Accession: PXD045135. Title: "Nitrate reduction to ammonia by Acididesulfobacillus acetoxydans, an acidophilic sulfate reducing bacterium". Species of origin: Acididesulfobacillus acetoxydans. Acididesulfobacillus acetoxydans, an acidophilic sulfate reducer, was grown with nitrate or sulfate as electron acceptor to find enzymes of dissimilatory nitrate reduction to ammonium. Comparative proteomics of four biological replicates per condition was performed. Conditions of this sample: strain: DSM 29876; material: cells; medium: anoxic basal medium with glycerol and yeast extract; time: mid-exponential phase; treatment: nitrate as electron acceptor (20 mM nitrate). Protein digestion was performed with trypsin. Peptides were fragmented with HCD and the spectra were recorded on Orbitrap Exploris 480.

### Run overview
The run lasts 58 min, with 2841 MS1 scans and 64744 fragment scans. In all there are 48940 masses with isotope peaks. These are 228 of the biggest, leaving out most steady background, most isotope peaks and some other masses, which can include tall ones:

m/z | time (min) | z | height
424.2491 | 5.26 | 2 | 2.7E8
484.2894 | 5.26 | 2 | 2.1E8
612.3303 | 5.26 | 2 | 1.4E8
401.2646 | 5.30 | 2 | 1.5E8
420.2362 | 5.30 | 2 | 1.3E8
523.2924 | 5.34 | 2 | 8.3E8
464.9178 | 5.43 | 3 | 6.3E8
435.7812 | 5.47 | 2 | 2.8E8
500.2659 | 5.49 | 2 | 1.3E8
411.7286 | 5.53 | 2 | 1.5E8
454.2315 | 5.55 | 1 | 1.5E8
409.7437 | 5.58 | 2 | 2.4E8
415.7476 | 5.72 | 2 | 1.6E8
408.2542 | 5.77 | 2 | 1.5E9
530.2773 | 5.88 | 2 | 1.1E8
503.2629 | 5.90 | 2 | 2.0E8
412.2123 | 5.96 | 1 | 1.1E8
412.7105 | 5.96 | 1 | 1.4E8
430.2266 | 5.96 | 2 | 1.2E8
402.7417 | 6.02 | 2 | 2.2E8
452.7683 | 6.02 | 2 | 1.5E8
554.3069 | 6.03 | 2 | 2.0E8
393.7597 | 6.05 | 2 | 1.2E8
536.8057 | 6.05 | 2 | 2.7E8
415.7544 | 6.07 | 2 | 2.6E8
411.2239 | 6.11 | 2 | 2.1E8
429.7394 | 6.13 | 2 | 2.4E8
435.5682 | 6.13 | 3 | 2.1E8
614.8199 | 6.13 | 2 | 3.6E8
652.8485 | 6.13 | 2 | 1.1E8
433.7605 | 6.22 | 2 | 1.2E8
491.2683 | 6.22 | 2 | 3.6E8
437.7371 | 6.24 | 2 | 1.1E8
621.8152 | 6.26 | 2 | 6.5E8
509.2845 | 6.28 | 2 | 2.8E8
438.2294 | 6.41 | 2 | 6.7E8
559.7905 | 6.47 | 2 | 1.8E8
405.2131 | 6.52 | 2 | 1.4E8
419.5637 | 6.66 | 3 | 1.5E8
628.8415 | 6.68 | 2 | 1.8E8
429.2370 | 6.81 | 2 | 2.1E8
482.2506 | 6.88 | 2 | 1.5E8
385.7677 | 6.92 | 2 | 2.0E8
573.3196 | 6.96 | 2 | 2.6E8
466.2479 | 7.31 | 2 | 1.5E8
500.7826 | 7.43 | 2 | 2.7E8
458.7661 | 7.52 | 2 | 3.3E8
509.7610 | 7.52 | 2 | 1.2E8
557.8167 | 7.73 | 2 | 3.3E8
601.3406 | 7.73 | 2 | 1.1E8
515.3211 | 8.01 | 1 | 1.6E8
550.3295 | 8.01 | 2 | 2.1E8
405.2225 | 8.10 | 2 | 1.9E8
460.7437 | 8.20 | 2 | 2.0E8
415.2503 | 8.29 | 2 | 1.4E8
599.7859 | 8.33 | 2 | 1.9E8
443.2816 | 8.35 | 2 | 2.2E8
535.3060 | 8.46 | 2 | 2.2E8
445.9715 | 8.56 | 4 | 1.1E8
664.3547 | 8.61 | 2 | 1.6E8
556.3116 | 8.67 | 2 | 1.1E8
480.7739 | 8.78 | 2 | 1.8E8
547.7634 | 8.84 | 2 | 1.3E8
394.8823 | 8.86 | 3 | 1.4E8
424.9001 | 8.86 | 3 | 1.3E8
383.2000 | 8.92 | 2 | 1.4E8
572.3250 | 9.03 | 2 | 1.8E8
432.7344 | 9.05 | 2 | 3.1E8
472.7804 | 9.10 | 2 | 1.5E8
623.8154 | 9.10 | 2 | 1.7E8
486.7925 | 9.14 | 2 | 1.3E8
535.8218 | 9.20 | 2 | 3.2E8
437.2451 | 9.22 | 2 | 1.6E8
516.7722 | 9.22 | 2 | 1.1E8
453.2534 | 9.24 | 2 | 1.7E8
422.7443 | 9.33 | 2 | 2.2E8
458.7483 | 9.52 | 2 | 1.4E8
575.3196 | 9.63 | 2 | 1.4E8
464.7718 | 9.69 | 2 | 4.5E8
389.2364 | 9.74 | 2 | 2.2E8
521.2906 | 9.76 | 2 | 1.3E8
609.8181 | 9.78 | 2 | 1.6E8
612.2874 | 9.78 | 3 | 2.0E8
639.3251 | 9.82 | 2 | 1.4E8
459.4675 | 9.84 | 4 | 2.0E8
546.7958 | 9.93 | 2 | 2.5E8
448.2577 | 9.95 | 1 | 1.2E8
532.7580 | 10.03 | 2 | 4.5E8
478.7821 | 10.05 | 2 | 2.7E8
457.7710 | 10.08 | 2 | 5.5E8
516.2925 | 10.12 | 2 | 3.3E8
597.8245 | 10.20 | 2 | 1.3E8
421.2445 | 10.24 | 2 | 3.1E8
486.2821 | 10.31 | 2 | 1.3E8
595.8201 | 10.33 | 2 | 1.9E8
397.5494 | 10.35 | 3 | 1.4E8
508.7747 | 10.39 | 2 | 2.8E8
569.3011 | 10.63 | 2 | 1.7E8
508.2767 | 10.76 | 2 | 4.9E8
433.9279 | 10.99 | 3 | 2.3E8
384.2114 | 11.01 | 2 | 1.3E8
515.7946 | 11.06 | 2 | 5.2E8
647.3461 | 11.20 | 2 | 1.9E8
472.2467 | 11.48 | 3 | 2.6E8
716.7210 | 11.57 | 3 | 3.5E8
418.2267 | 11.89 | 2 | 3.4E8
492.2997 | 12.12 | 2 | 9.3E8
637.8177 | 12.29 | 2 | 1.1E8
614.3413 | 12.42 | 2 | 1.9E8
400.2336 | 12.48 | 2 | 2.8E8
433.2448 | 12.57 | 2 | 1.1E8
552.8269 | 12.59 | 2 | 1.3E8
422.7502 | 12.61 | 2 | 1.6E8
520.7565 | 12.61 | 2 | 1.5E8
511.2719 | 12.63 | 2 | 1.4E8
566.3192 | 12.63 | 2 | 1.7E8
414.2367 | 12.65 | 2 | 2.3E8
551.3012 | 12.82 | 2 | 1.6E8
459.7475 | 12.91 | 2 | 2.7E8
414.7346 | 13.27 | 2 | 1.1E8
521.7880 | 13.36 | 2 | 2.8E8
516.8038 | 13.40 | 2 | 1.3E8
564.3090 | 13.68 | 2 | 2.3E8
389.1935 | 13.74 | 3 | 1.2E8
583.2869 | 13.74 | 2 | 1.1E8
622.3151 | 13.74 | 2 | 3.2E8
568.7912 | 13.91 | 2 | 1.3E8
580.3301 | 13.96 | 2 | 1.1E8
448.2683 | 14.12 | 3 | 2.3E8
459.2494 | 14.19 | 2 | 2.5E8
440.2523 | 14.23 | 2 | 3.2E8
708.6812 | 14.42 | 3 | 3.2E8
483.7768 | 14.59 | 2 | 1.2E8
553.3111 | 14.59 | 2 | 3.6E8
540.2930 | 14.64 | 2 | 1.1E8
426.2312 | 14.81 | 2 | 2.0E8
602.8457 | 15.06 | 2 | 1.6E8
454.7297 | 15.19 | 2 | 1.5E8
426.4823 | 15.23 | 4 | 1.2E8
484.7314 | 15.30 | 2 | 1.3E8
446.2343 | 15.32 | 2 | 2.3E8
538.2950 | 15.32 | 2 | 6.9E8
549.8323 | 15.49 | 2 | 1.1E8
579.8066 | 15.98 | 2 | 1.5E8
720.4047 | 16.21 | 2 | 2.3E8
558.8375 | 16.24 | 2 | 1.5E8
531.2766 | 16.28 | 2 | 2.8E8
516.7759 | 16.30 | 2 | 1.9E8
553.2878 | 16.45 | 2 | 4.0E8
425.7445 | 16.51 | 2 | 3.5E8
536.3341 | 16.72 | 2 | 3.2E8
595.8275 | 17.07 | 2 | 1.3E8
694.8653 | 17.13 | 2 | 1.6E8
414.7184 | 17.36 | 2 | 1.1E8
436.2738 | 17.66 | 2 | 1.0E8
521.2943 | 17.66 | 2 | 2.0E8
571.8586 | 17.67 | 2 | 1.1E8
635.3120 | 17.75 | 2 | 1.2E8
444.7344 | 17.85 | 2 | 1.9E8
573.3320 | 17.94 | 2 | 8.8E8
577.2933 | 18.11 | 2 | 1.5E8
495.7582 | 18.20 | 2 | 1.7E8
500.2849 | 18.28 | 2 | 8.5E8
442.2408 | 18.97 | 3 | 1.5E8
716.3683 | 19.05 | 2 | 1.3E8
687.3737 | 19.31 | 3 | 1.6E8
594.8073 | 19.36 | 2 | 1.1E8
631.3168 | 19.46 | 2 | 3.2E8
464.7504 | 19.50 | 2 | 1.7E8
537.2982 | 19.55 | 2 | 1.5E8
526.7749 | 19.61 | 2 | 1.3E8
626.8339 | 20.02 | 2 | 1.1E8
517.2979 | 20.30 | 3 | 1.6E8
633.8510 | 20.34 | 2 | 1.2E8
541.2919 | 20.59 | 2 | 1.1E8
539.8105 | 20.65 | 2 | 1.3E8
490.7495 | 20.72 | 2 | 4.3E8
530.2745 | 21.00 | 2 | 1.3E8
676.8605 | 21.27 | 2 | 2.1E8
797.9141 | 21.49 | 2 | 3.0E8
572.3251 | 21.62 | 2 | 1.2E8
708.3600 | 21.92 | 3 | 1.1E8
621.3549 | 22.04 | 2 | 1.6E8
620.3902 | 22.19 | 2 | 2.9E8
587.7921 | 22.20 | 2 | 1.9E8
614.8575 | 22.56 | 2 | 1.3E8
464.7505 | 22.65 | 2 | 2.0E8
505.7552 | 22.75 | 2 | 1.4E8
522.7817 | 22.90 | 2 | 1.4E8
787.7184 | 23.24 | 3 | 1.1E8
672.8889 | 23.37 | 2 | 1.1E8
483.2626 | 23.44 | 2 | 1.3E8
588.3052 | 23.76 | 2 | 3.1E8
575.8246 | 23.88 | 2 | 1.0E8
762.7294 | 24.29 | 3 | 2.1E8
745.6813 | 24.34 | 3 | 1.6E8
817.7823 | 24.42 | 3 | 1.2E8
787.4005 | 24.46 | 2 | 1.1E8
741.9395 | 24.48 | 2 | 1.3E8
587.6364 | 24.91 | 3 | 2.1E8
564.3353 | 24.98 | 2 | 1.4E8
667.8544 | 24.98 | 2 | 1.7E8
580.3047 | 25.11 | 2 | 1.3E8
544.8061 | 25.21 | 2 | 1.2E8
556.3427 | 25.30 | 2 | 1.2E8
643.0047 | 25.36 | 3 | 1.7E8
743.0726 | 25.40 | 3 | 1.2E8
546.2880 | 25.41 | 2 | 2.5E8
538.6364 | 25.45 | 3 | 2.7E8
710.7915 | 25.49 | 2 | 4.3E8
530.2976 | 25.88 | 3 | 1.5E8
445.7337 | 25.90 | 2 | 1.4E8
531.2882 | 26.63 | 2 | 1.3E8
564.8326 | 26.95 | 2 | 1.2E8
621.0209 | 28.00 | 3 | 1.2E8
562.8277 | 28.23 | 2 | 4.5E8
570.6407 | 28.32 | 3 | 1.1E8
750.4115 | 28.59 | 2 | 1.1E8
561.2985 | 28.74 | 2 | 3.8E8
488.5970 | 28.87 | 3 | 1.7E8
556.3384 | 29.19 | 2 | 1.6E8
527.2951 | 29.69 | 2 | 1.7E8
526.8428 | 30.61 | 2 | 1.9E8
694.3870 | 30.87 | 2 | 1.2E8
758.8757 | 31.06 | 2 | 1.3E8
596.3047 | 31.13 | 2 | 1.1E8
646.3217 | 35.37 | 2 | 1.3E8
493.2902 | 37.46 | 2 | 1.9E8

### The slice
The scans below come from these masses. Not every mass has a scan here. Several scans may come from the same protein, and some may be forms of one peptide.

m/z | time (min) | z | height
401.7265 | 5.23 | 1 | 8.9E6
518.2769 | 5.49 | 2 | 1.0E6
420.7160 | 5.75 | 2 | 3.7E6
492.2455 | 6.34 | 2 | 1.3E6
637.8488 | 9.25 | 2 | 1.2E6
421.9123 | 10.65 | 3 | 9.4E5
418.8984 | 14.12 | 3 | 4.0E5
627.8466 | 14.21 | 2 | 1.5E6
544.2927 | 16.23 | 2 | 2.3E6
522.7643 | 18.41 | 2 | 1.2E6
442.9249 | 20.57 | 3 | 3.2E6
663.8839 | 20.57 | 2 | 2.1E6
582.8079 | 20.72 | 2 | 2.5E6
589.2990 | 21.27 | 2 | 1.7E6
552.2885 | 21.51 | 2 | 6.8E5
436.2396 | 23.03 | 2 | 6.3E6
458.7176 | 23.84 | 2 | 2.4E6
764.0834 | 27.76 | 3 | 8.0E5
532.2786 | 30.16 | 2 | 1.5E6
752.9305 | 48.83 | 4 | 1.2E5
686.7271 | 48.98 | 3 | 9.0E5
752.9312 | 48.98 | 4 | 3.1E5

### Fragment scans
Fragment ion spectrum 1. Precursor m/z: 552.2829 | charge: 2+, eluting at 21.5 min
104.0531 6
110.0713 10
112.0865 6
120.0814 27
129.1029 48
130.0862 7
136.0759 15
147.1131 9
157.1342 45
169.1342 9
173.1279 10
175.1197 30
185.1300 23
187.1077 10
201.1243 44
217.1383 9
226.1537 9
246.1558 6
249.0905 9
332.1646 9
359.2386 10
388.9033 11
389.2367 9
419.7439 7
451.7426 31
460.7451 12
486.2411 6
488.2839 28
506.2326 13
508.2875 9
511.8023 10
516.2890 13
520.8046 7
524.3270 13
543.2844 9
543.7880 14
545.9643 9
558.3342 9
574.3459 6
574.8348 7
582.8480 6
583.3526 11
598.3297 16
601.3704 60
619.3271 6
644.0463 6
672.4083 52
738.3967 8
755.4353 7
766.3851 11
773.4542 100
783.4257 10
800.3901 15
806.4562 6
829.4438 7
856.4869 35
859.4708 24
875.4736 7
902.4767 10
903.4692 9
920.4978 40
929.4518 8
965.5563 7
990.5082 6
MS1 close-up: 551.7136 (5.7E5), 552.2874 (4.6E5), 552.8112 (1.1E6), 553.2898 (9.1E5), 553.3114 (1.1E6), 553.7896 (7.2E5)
Call: FRSDLFYR (0.90)
Protein: RNA polymerase sigma factor 54 interaction domain protein (DEACI_1252, A0A8S0W7C9)
Assignments: 175.1197 y1, 598.3297 y4, 800.3901 y6, 506.2326 b4, 619.3271 b5, 766.3851 b6, 929.4518 b7, 543.2844 precursor-H2O^2, 112.0865 immonium R-NH3, 120.0814 immonium F, 136.0759 immonium Y

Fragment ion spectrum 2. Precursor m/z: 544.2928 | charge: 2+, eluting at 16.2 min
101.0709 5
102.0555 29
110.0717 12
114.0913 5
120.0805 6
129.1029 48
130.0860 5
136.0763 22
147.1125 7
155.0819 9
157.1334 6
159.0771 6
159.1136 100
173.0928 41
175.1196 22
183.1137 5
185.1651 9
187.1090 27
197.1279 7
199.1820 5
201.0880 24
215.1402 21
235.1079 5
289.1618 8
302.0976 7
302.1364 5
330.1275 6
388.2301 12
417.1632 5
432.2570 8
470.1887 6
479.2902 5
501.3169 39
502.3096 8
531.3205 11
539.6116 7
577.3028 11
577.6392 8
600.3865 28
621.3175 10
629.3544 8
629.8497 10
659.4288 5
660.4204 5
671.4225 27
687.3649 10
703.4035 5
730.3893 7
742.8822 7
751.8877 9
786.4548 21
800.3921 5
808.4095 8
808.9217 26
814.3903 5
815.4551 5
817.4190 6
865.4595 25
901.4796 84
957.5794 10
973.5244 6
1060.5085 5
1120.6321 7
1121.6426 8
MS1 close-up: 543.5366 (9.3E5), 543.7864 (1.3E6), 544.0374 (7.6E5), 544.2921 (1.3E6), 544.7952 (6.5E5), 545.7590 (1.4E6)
Call: SVDDAVLVNR (0.99)
Protein: BON domain protein (DEACI_2082, A0A8S0Y300)
Assignments: 175.1196 y1, 289.1618 y2, 388.2301 y3, 501.3169 y4, 600.3865 y5, 671.4225 y6, 786.4548 y7, 901.4796 y8, 187.1090 b2, 302.1364 b3, 417.1632 b4, 470.1887 b5-H2O, 159.1136 a2, 302.0976 DDA internal

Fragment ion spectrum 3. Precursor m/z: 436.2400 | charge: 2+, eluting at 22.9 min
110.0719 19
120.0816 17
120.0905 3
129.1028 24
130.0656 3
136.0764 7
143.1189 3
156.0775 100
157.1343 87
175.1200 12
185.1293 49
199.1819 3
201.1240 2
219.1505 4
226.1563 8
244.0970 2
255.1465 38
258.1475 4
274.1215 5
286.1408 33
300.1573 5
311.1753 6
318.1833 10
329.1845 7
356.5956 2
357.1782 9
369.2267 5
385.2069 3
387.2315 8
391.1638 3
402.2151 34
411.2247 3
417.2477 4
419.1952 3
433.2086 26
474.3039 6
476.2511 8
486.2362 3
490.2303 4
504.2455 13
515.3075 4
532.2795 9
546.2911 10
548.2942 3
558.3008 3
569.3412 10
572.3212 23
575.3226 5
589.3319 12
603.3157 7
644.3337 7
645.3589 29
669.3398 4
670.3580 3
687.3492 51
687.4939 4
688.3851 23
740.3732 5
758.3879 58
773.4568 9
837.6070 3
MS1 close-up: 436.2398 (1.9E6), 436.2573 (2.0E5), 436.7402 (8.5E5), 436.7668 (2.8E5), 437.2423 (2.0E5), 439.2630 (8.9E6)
Call: IADGIFVH (0.99)
Protein: Cobalamin (Vitamin B12)-binding domain protein (DEACI_1432, A0A8S0W7H8)
Assignments: 156.0775 y1, 255.1465 y2, 402.2151 y3, 572.3212 y5, 687.3492 y6, 758.3879 y7, 185.1293 b2, 300.1573 b3, 357.1782 b4, 669.3398 y6-H2O, 740.3732 y7-H2O, 157.1343 a2, 329.1845 a4, 286.1408 DGI internal, 318.1833 GIF internal, 433.2086 DGIF internal, 110.0719 immonium H, 120.0816 immonium F

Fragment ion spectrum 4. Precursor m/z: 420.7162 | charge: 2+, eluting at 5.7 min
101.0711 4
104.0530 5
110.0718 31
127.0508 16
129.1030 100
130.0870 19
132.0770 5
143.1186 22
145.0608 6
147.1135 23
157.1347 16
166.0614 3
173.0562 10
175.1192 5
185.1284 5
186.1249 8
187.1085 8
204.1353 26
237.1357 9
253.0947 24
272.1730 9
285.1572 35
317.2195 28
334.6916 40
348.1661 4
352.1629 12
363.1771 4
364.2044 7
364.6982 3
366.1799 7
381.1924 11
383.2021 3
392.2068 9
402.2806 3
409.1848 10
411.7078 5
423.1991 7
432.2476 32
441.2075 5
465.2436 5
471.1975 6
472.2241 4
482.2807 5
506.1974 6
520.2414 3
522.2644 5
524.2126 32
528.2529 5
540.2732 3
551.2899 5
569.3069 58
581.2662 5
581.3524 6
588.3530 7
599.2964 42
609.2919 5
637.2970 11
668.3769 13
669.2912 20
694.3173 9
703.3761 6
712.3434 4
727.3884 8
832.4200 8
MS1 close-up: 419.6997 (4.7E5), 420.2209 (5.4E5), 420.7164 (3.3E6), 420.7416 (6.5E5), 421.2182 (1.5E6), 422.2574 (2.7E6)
Call: GDVHDLGK (0.99)
Protein: Cobalamin (Vitamin B12)-binding domain protein (DEACI_1432, A0A8S0W7H8)
Assignments: 147.1135 y1, 204.1353 y2, 317.2195 y3, 432.2476 y4, 569.3069 y5, 285.1572 y5^2, 668.3769 y6, 334.6916 y6^2, 392.2068 y7^2, 173.0562 b2, 409.1848 b4, 524.2126 b5, 637.2970 b6, 694.3173 b7, 129.1030 y1-H2O, 130.0870 y1-NH3, 186.1249 y2-H2O, 187.1085 y2-NH3, 383.2021 y7-H2O^2, 506.1974 b5-H2O, 145.0608 a2, 381.1924 a4, 411.7078 precursor-H2O^2, 237.1357 VH internal, 253.0947 HD internal, 352.1629 DVH internal, 366.1799 HDL internal, 423.1991 HDLG internal, 110.0718 immonium H

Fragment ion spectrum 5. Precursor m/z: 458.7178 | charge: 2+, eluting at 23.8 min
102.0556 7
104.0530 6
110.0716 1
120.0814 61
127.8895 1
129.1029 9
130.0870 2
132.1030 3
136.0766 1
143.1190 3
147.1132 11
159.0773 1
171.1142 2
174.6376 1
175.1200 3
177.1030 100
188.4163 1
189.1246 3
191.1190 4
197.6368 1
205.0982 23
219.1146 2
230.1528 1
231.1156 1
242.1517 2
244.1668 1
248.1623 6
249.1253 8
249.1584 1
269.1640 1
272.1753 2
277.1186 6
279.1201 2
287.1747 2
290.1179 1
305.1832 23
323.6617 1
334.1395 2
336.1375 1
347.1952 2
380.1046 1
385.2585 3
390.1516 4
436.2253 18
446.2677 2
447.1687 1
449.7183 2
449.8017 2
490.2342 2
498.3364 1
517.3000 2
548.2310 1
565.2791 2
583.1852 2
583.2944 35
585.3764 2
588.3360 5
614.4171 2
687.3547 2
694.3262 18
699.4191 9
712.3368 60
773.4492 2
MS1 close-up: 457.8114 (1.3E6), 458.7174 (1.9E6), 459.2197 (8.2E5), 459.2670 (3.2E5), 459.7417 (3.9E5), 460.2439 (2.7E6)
Call: GFEFMGTK (0.99)
Protein: Winged helix-turn-helix DNA-binding domain protein (DEACI_4034, A0A8S0X1L1)
Assignments: 147.1132 y1, 248.1623 y2, 305.1832 y3, 436.2253 y4, 583.2944 y5, 712.3368 y6, 205.0982 b2, 334.1395 b3, 129.1029 y1-H2O, 130.0870 y1-NH3, 230.1528 y2-H2O, 287.1747 y3-H2O, 565.2791 y5-H2O, 694.3262 y6-H2O, 177.1030 a2, 159.0773 GT internal, 249.1253 FE-CO internal, 277.1186 FE internal, 279.1201 FM internal, 290.1179 MGT internal, 336.1375 FMG internal, 102.0556 immonium E, 104.0530 immonium M, 120.0814 immonium F

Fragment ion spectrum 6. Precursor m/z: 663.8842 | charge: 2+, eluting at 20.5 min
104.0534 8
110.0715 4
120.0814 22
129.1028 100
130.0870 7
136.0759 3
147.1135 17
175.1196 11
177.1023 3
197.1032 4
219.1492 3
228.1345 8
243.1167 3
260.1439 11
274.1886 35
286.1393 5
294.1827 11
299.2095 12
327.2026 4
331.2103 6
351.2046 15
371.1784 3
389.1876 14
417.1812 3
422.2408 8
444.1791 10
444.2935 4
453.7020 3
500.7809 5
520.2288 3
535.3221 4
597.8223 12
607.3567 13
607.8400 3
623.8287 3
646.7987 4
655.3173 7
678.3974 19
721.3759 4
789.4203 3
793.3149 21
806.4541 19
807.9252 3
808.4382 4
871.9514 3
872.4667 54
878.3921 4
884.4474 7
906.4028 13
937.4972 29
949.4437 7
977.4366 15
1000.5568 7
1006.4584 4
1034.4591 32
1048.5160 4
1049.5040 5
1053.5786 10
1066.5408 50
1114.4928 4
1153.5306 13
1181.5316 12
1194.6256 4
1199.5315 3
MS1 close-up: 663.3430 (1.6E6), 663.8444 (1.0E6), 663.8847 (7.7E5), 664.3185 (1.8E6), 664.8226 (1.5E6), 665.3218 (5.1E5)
Call: IGGVKPTWVDVR (0.90)
Protein: RNA polymerase sigma factor 54 interaction domain protein (DEACI_1252, A0A8S0W7C9)
Assignments: 175.1196 y1, 274.1886 y2, 872.4667 y7, 1000.5568 y8, 500.7809 y8^2, 228.1345 b3, 327.2026 b4, 1053.5786 b10, 535.3221 b6-NH3, 299.2095 a4
Probable co-eluting peptide: MKEMQAYIGVR, charge 2, m/z 663.34; its peaks: 260.1439 b2, 331.2103 y3, 389.1876 b3, 444.2935 y4, 520.2288 b4, 607.3567 y5, 678.3974 y6, 806.4541 y7, 937.4972 y8, 1066.5408 y9, 1194.6256 y10

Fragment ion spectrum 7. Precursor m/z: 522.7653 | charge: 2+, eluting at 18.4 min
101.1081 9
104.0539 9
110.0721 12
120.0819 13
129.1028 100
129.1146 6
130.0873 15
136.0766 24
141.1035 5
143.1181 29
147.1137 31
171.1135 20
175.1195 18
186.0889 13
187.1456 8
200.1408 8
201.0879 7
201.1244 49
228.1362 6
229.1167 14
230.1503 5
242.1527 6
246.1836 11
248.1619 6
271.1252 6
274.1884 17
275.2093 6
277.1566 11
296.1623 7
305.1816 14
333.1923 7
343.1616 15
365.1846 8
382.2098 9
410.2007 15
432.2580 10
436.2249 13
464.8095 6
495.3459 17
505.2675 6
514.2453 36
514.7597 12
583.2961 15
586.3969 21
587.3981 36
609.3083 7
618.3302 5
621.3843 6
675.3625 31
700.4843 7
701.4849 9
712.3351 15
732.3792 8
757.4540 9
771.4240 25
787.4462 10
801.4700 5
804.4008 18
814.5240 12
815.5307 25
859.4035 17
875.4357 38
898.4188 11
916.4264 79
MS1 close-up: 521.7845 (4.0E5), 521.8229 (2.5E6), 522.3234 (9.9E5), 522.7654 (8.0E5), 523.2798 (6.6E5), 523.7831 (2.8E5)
Compared with scan 5, the neutral mass is about 128.10 Da heavier. Shared peaks include scan 5's y1, y2, y3, y4, y5 and y6. Moved by the same mass: scan 5's b2 to 333.1923 (b3 here).
Call: KGFEFMGTK (0.99)
Protein: Winged helix-turn-helix DNA-binding domain protein (DEACI_4034, A0A8S0X1L1)
Assignments: 147.1137 y1, 248.1619 y2, 305.1816 y3, 436.2249 y4, 583.2961 y5, 712.3351 y6, 859.4035 y7, 916.4264 y8, 333.1923 b3, 609.3083 b5, 898.4188 b8, 129.1028 y1-H2O, 130.0873 y1-NH3, 230.1503 y2-H2O, 101.1081 a1, 514.2453 precursor-NH3^2, 104.0539 immonium M, 120.0819 immonium F

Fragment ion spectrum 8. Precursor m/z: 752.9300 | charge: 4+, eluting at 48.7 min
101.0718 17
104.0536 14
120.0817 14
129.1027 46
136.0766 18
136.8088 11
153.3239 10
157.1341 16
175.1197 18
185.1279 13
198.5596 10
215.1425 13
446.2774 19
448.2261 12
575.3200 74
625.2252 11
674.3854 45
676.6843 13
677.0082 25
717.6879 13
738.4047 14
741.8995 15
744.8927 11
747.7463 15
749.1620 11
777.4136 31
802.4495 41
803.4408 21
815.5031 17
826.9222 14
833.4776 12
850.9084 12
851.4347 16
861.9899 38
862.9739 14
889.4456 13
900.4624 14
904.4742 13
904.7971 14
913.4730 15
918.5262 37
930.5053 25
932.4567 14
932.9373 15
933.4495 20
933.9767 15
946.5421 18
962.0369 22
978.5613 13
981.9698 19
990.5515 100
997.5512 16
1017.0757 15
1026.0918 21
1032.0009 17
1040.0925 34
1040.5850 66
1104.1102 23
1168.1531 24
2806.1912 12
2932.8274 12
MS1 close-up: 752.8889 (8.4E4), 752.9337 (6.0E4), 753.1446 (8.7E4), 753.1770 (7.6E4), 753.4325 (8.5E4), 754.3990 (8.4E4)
Call: ITEEALREIIARAAQGISGVQQVESALR (0.90)
Protein: Asp23 family (DEACI_2503, A0A8S0W8V8)
Assignments: 175.1197 y1, 446.2774 y4, 575.3200 y5, 674.3854 y6, 802.4495 y7, 930.5053 y8, 215.1425 b2, 833.4776 b15^2, 861.9899 b16^2, 918.5262 b17^2, 962.0369 b18^2, 990.5515 b19^2, 1040.0925 b20^2, 1104.1102 b21^2, 1168.1531 b22^2, 913.4730 y8-NH3, 101.0718 immonium Q, 1040.5850 b20^2 iso1

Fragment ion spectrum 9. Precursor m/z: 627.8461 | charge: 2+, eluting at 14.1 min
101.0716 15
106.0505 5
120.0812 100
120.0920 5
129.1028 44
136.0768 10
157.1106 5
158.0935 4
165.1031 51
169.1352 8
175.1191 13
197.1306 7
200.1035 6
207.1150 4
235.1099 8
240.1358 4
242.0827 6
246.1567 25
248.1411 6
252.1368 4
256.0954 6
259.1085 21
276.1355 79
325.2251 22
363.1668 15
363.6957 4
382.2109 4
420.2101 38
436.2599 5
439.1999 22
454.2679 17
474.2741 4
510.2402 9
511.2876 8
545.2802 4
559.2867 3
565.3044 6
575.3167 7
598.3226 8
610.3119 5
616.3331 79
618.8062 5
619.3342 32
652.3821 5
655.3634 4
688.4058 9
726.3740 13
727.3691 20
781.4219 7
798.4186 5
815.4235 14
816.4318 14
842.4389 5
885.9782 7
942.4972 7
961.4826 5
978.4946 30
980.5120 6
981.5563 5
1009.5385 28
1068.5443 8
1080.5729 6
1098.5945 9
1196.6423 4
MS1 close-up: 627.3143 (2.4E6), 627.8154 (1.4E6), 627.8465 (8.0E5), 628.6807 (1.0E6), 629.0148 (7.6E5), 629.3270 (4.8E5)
Call: RGVPLEEVEAR (0.99)
Protein: 50S ribosomal protein L30e-like (DEACI_0605, A0A8S0W6L9)
Assignments: 175.1191 y1, 246.1567 y2, 474.2741 y4, 942.4972 y8, 1098.5945 y10, 652.3821 b6, 781.4219 b7, 1009.5385 b9, 1080.5729 b10, 157.1106 y1-H2O, 158.0935 y1-NH3, 382.2109 b7-H2O^2, 619.3342 precursor-NH3^2
Probable co-eluting peptide: FQYAQPVKEGS, charge 2, m/z 627.32; its peaks: 106.0505 y1, 276.1355 b2, 420.2101 y4, 439.1999 b3, 510.2402 b4, 616.3331 y6, 978.4946 y9

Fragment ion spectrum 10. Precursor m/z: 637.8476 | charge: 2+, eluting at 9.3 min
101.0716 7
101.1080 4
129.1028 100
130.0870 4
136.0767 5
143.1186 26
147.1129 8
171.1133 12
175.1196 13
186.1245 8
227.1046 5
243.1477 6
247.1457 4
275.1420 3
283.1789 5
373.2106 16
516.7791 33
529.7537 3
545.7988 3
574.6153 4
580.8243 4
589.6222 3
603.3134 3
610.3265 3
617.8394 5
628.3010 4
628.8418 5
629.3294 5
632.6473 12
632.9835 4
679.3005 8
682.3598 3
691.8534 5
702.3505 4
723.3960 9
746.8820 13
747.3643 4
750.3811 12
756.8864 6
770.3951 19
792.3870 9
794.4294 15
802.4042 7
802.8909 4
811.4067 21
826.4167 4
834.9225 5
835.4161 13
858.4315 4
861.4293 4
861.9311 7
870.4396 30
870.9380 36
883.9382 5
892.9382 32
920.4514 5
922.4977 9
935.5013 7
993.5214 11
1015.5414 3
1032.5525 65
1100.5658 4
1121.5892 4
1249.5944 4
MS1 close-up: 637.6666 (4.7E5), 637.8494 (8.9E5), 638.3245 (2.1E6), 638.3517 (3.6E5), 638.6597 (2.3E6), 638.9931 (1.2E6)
Call: GGKPGKFELADR (0.99)
Protein: RNA polymerase sigma factor 54 interaction domain protein (DEACI_1252, A0A8S0W7C9)
Assignments: 175.1196 y1, 603.3134 y5, 750.3811 y6, 935.5013 y8, 1032.5525 y9, 516.7791 y9^2, 580.8243 y10^2, 243.1477 b3, 1100.5658 b11, 628.8418 precursor-H2O^2, 629.3294 precursor-NH3^2, 283.1789 GKP internal, 101.1080 immonium K
Probable co-eluting peptide: KYEEELQAQAGRHPEK, charge 3, m/z 638.33; its peaks: 147.1129 y1, 373.2106 y3, 679.3005 b5, 723.3960 y6, 794.4294 y7, 993.5214 y9, 1121.5892 y10

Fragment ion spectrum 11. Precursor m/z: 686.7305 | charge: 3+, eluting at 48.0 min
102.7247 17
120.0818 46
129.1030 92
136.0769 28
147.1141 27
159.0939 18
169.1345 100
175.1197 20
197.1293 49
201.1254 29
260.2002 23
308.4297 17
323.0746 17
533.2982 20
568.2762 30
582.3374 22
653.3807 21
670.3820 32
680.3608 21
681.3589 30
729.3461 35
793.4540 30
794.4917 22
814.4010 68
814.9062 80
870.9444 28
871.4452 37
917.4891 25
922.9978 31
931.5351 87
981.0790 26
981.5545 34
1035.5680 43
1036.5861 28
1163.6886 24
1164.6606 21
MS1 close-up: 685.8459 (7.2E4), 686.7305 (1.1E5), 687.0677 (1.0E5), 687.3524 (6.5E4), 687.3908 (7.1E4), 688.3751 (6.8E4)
Call: PVNGAEITLKELISDAFLK (0.90)
Protein: Winged helix-turn-helix DNA-binding domain protein (DEACI_4034, A0A8S0X1L1)
Assignments: 147.1141 y1, 260.2002 y2, 680.3608 y6, 793.4540 y7, 1035.5680 y9, 1163.6886 y10, 582.3374 y10^2, 931.5351 y17^2, 197.1293 b2, 568.2762 b6, 681.3589 b7, 129.1030 y1-H2O, 922.9978 y17-NH3^2, 169.1345 a2, 201.1254 IS internal, 120.0818 immonium F

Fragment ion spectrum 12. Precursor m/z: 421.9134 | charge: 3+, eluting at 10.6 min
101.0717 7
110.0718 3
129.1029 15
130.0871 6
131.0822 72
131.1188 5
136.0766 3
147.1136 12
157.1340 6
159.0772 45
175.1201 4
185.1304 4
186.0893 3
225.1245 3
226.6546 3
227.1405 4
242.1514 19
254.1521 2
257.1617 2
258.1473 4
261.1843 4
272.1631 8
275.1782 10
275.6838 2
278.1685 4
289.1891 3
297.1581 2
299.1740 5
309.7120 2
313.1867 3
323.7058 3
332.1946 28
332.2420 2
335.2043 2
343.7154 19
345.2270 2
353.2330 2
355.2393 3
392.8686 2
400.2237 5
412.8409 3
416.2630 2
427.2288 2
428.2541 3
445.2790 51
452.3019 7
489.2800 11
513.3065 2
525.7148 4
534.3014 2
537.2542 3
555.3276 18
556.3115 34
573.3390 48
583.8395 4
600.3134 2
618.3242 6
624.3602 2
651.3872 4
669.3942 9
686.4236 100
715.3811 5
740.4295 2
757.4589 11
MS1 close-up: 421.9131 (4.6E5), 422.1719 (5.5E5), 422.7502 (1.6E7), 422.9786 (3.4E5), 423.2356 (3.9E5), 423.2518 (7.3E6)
Call: no confident match
A peptide near this m/z would explain some peaks: SALQLGQK, charge 2, m/z 422.75; its peaks: 147.1136 y1, 159.0772 b2, 272.1631 b3, 332.1946 y3, 445.2790 y4, 513.3065 b5, 573.3390 y5, 686.4236 y6, 757.4589 y7

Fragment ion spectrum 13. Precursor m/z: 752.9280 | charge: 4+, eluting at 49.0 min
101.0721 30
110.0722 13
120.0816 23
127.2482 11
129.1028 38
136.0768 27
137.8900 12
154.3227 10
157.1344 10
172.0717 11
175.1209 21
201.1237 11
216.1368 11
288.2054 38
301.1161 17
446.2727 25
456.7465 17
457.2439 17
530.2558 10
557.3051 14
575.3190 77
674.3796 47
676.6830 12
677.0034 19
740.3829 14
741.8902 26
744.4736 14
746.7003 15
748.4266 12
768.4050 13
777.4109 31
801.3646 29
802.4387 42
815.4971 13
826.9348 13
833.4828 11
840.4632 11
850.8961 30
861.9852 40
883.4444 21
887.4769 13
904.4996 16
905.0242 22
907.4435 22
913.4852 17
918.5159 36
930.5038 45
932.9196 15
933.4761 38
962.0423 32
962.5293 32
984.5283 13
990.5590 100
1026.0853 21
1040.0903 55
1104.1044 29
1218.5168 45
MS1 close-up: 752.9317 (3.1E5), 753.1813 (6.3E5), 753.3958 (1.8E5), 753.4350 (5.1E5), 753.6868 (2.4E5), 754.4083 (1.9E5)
Same precursor as scan 8 and at about the same time. Recurring here: scan 8's b20^2, b21^2, y1, y4, y5, y6, y7 and y8.
Call: ITEEALREIIARAAQGISGVQQVESALR (0.90)
Protein: Asp23 family (DEACI_2503, A0A8S0W8V8)
Assignments: 175.1209 y1, 288.2054 y2, 446.2727 y4, 575.3190 y5, 674.3796 y6, 802.4387 y7, 930.5038 y8, 833.4828 b15^2, 861.9852 b16^2, 918.5159 b17^2, 962.0423 b18^2, 990.5590 b19^2, 1040.0903 b20^2, 1104.1044 b21^2, 557.3051 y5-H2O, 913.4852 y8-NH3, 456.7465 y8-H2O^2, 457.2439 y8-NH3^2, 748.4266 precursor-H2O^4, 201.1237 IS internal, 101.0721 immonium Q

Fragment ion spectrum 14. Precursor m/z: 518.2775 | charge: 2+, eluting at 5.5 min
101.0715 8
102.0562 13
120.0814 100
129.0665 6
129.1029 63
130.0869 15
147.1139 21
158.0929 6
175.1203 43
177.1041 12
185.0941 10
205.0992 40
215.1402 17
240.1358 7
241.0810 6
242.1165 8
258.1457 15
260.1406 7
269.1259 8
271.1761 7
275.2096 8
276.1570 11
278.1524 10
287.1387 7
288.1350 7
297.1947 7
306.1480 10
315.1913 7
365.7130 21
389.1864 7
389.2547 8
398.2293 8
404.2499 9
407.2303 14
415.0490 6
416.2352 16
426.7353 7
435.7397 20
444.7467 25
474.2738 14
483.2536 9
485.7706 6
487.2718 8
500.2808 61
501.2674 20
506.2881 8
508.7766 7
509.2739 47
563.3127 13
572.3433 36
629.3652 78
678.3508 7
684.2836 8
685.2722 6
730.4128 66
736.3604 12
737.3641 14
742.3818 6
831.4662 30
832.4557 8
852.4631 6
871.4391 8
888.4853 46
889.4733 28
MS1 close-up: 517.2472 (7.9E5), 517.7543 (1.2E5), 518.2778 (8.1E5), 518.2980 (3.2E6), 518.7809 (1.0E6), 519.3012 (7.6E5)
Call: FGTTGPAKEK (0.99)
Protein: RNA polymerase sigma factor 54 interaction domain protein (DEACI_1252, A0A8S0W7C9)
Assignments: 147.1139 y1, 276.1570 y2, 404.2499 y3, 572.3433 y5, 629.3652 y6, 315.1913 y6^2, 730.4128 y7, 365.7130 y7^2, 831.4662 y8, 416.2352 y8^2, 888.4853 y9, 444.7467 y9^2, 205.0992 b2, 306.1480 b3, 129.1029 y1-H2O, 130.0869 y1-NH3, 258.1457 y2-H2O, 407.2303 y8-H2O^2, 435.7397 y9-H2O^2, 288.1350 b3-H2O, 389.1864 b4-H2O, 871.4391 b9-H2O, 177.1041 a2, 278.1524 a3, 509.2739 precursor-H2O^2, 297.1947 PAK internal, 102.0562 immonium E, 120.0814 immonium F

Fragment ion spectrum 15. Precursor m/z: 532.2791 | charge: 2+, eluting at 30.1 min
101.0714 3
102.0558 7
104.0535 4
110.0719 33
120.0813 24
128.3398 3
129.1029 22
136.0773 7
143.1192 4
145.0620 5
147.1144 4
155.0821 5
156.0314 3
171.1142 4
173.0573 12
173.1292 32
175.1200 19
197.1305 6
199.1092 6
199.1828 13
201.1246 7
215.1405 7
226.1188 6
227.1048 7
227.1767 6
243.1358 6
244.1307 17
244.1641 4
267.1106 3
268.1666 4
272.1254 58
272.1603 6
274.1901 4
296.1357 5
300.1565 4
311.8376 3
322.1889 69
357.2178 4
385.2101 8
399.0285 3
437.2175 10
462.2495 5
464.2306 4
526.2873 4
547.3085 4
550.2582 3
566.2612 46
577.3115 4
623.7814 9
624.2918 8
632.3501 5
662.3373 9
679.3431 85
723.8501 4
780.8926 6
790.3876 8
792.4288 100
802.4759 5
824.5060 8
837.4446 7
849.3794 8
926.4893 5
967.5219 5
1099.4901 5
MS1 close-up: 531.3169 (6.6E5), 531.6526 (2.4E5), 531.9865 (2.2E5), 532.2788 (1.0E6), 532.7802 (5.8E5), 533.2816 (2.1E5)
Call: DGVLLEDFR (0.99)
Protein: 50S ribosomal protein L30e-like (DEACI_0605, A0A8S0W6L9)
Assignments: 175.1200 y1, 322.1889 y2, 437.2175 y3, 566.2612 y4, 679.3431 y5, 792.4288 y6, 173.0573 b2, 272.1254 b3, 385.2101 b4, 145.0620 a2, 244.1307 a3, 357.2178 a4, 199.1828 LL-CO internal, 215.1405 LE-CO internal, 227.1767 LL internal, 243.1358 LE internal, 102.0558 immonium E, 120.0813 immonium F
Probable co-eluting peptide: SLASHALSIFGDHQDVMAAR, charge 4, m/z 532.27; its peaks: 201.1246 b2, 272.1603 b3, 547.3085 y5, 662.3373 y6, 790.3876 y7

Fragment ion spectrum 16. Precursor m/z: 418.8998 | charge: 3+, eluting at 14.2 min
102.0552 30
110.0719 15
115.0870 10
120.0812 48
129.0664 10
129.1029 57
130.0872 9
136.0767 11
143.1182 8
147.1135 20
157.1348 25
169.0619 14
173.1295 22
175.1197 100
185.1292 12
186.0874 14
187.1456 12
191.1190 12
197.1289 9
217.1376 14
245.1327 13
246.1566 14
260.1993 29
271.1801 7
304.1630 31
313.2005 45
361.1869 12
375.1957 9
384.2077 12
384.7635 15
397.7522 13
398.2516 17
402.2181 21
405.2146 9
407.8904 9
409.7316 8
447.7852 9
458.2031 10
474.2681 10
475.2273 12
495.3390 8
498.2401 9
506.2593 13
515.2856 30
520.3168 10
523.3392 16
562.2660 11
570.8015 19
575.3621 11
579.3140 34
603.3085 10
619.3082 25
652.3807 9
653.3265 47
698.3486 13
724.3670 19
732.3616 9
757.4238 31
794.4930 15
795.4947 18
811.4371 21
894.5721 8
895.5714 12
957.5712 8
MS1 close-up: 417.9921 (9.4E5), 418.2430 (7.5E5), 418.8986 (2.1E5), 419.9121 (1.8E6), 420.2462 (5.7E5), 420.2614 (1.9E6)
The same neutral mass as scan 9, at another charge and at about the same time. Recurring here: that scan's b6, y1, y2 and y4.
Call: RGVPLEEVEAR (0.99)
Protein: 50S ribosomal protein L30e-like (DEACI_0605, A0A8S0W6L9)
Assignments: 175.1197 y1, 246.1566 y2, 375.1957 y3, 474.2681 y4, 603.3085 y5, 732.3616 y6, 313.2005 b3, 523.3392 b5, 652.3807 b6, 495.3390 a5, 102.0552 immonium E

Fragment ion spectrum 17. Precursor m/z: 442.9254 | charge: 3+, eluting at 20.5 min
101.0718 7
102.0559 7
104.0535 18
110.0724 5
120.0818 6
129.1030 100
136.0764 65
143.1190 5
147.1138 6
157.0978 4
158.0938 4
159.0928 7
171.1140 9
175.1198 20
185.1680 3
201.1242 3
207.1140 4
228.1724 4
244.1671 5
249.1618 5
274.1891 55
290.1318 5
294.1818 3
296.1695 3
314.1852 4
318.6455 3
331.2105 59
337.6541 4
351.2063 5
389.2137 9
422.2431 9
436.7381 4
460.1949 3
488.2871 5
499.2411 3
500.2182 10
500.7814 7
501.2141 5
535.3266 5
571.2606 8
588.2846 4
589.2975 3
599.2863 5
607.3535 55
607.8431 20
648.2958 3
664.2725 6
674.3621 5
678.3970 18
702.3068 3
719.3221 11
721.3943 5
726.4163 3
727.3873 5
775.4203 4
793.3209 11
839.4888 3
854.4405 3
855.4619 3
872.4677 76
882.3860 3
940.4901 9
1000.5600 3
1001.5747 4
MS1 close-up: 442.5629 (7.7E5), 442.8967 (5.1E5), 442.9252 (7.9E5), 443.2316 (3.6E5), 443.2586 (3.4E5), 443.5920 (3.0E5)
The same neutral mass as scan 6, in a different charge state and at about the same time. Shared peaks include that scan's y1, y2, y7, y8 and y8^2.
Call: IGGVKPTWVDVR (0.99)
Protein: RNA polymerase sigma factor 54 interaction domain protein (DEACI_1252, A0A8S0W7C9)
Assignments: 175.1198 y1, 274.1891 y2, 389.2137 y3, 488.2871 y4, 674.3621 y5, 775.4203 y6, 872.4677 y7, 436.7381 y7^2, 1000.5600 y8, 500.7814 y8^2, 607.3535 y11^2, 171.1140 b2, 839.4888 b8, 158.0938 y1-NH3, 854.4405 y7-H2O, 535.3266 b6-NH3, 143.1190 a2, 599.2863 PTWVD internal, 159.0928 immonium W
Probable co-eluting peptide: GRDDYGELAGFK, charge 3, m/z 443.22; its peaks: 147.1138 y1, 294.1818 y2, 351.2063 y3, 422.2431 y4, 664.2725 b6, 721.3943 y7, 793.3209 b7

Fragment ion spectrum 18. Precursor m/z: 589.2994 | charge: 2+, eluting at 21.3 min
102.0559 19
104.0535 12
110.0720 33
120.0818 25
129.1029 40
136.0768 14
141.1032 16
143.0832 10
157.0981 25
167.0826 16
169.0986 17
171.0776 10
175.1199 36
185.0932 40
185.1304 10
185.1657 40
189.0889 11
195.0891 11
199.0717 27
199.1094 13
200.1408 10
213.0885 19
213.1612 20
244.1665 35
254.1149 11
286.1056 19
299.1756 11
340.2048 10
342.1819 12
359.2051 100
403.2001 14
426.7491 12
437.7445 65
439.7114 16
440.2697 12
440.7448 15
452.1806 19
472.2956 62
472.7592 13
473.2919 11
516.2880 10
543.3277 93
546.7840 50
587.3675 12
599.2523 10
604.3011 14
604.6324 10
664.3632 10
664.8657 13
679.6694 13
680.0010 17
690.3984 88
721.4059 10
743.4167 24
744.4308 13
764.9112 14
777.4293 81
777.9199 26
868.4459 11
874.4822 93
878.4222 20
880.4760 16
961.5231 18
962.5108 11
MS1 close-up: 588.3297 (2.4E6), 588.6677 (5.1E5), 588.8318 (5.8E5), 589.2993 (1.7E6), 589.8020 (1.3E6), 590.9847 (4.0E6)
Call: ESSPSFALPSR (0.99)
Protein: Asp23 family (DEACI_2503, A0A8S0W8V8)
Assignments: 175.1199 y1, 359.2051 y3, 543.3277 y5, 690.3984 y6, 777.4293 y7, 874.4822 y8, 437.7445 y8^2, 961.5231 y9, 342.1819 y3-NH3, 199.0717 b2-H2O, 286.1056 b3-H2O, 102.0559 a1, 189.0889 a2, 157.0981 SP-CO internal, 167.0826 SP-H2O internal, 185.0932 SP internal, 185.1304 AL internal, 403.2001 PSFA internal, 516.2880 PSFAL internal, 120.0818 immonium F

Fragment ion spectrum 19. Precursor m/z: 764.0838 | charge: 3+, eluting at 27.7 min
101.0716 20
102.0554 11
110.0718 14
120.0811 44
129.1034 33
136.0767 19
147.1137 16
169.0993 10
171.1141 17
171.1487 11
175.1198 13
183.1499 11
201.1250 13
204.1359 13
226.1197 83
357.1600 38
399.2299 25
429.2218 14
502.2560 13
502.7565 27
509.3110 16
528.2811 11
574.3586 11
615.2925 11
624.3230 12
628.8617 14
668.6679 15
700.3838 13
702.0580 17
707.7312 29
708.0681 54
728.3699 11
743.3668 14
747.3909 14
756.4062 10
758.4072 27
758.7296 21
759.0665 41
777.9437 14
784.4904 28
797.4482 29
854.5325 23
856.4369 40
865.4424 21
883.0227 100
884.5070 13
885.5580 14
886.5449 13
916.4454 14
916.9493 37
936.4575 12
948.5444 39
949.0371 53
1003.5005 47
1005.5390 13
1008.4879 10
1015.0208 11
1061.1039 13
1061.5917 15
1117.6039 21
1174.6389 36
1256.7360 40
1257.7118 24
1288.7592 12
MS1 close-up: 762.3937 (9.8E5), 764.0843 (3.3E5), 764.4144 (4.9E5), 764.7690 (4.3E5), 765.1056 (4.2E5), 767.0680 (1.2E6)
Call: SREQNLQFIGTMTPIKLEGK (0.99)
Protein: RNA polymerase sigma factor 54 interaction domain protein (DEACI_1252, A0A8S0W7C9)
Assignments: 147.1137 y1, 204.1359 y2, 574.3586 y5, 784.4904 y7, 885.5580 y8, 1174.6389 y11, 615.2925 b5, 728.3699 b6, 856.4369 b7, 1003.5005 b8, 502.2560 b8^2, 129.1034 y1-H2O, 758.4072 precursor-NH3^3, 101.0716 immonium Q, 102.0554 immonium E, 120.0811 immonium F

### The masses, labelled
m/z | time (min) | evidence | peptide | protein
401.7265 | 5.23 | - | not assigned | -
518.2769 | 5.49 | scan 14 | FGTTGPAKEK | RNA polymerase sigma factor 54 interaction domain protein (A0A8S0W7C9)
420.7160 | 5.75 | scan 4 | GDVHDLGK | Cobalamin (Vitamin B12)-binding domain protein (A0A8S0W7H8)
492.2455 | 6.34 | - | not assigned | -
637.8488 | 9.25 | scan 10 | GGKPGKFELADR | RNA polymerase sigma factor 54 interaction domain protein (A0A8S0W7C9)
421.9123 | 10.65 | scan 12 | not assigned | -
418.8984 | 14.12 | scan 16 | RGVPLEEVEAR | 50S ribosomal protein L30e-like (A0A8S0W6L9)
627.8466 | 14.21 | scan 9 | RGVPLEEVEAR | 50S ribosomal protein L30e-like (A0A8S0W6L9)
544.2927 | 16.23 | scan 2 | SVDDAVLVNR | BON domain protein (A0A8S0Y300)
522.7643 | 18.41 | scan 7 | KGFEFMGTK | Winged helix-turn-helix DNA-binding domain protein (A0A8S0X1L1)
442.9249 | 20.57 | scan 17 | IGGVKPTWVDVR | RNA polymerase sigma factor 54 interaction domain protein (A0A8S0W7C9)
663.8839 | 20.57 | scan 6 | IGGVKPTWVDVR | RNA polymerase sigma factor 54 interaction domain protein (A0A8S0W7C9)
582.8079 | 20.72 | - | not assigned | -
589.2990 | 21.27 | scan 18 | ESSPSFALPSR | Asp23 family (A0A8S0W8V8)
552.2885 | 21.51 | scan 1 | FRSDLFYR | RNA polymerase sigma factor 54 interaction domain protein (A0A8S0W7C9)
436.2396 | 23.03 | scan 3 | IADGIFVH | Cobalamin (Vitamin B12)-binding domain protein (A0A8S0W7H8)
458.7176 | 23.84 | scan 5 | GFEFMGTK | Winged helix-turn-helix DNA-binding domain protein (A0A8S0X1L1)
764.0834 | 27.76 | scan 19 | SREQNLQFIGTMTPIKLEGK | RNA polymerase sigma factor 54 interaction domain protein (A0A8S0W7C9)
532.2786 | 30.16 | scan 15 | DGVLLEDFR | 50S ribosomal protein L30e-like (A0A8S0W6L9)
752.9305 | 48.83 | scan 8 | ITEEALREIIARAAQGISGVQQVESALR | Asp23 family (A0A8S0W8V8)
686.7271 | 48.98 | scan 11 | PVNGAEITLKELISDAFLK | Winged helix-turn-helix DNA-binding domain protein (A0A8S0X1L1)
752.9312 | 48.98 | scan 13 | ITEEALREIIARAAQGISGVQQVESALR | Asp23 family (A0A8S0W8V8)

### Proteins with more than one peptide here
- Scans 1, 6, 10, 14, 17 and 19: 5 peptides of RNA polymerase sigma factor 54 interaction domain protein (DEACI_1252, A0A8S0W7C9). These scans cover residues 242-261, 377-388, 419-430, 448-455 and 574-583 of its 618 residues.
- Scans 3 and 4: 2 peptides of Cobalamin (Vitamin B12)-binding domain protein (DEACI_1432, A0A8S0W7H8). These scans cover residues 98-105 and 202-209 of its 209 residues.
- Scans 5, 7 and 11: 3 peptides of Winged helix-turn-helix DNA-binding domain protein (DEACI_4034, A0A8S0X1L1). These scans cover residues 2-20 and 169-177 of its 338 residues.
- Scans 8, 13 and 18: 2 peptides of Asp23 family (DEACI_2503, A0A8S0W8V8). These scans cover residues 65-75 and 81-108 of its 170 residues.
- Scans 9, 15 and 16: 2 peptides of 50S ribosomal protein L30e-like (DEACI_0605, A0A8S0W6L9). These scans cover residues 60-68 and 70-80 of its 265 residues.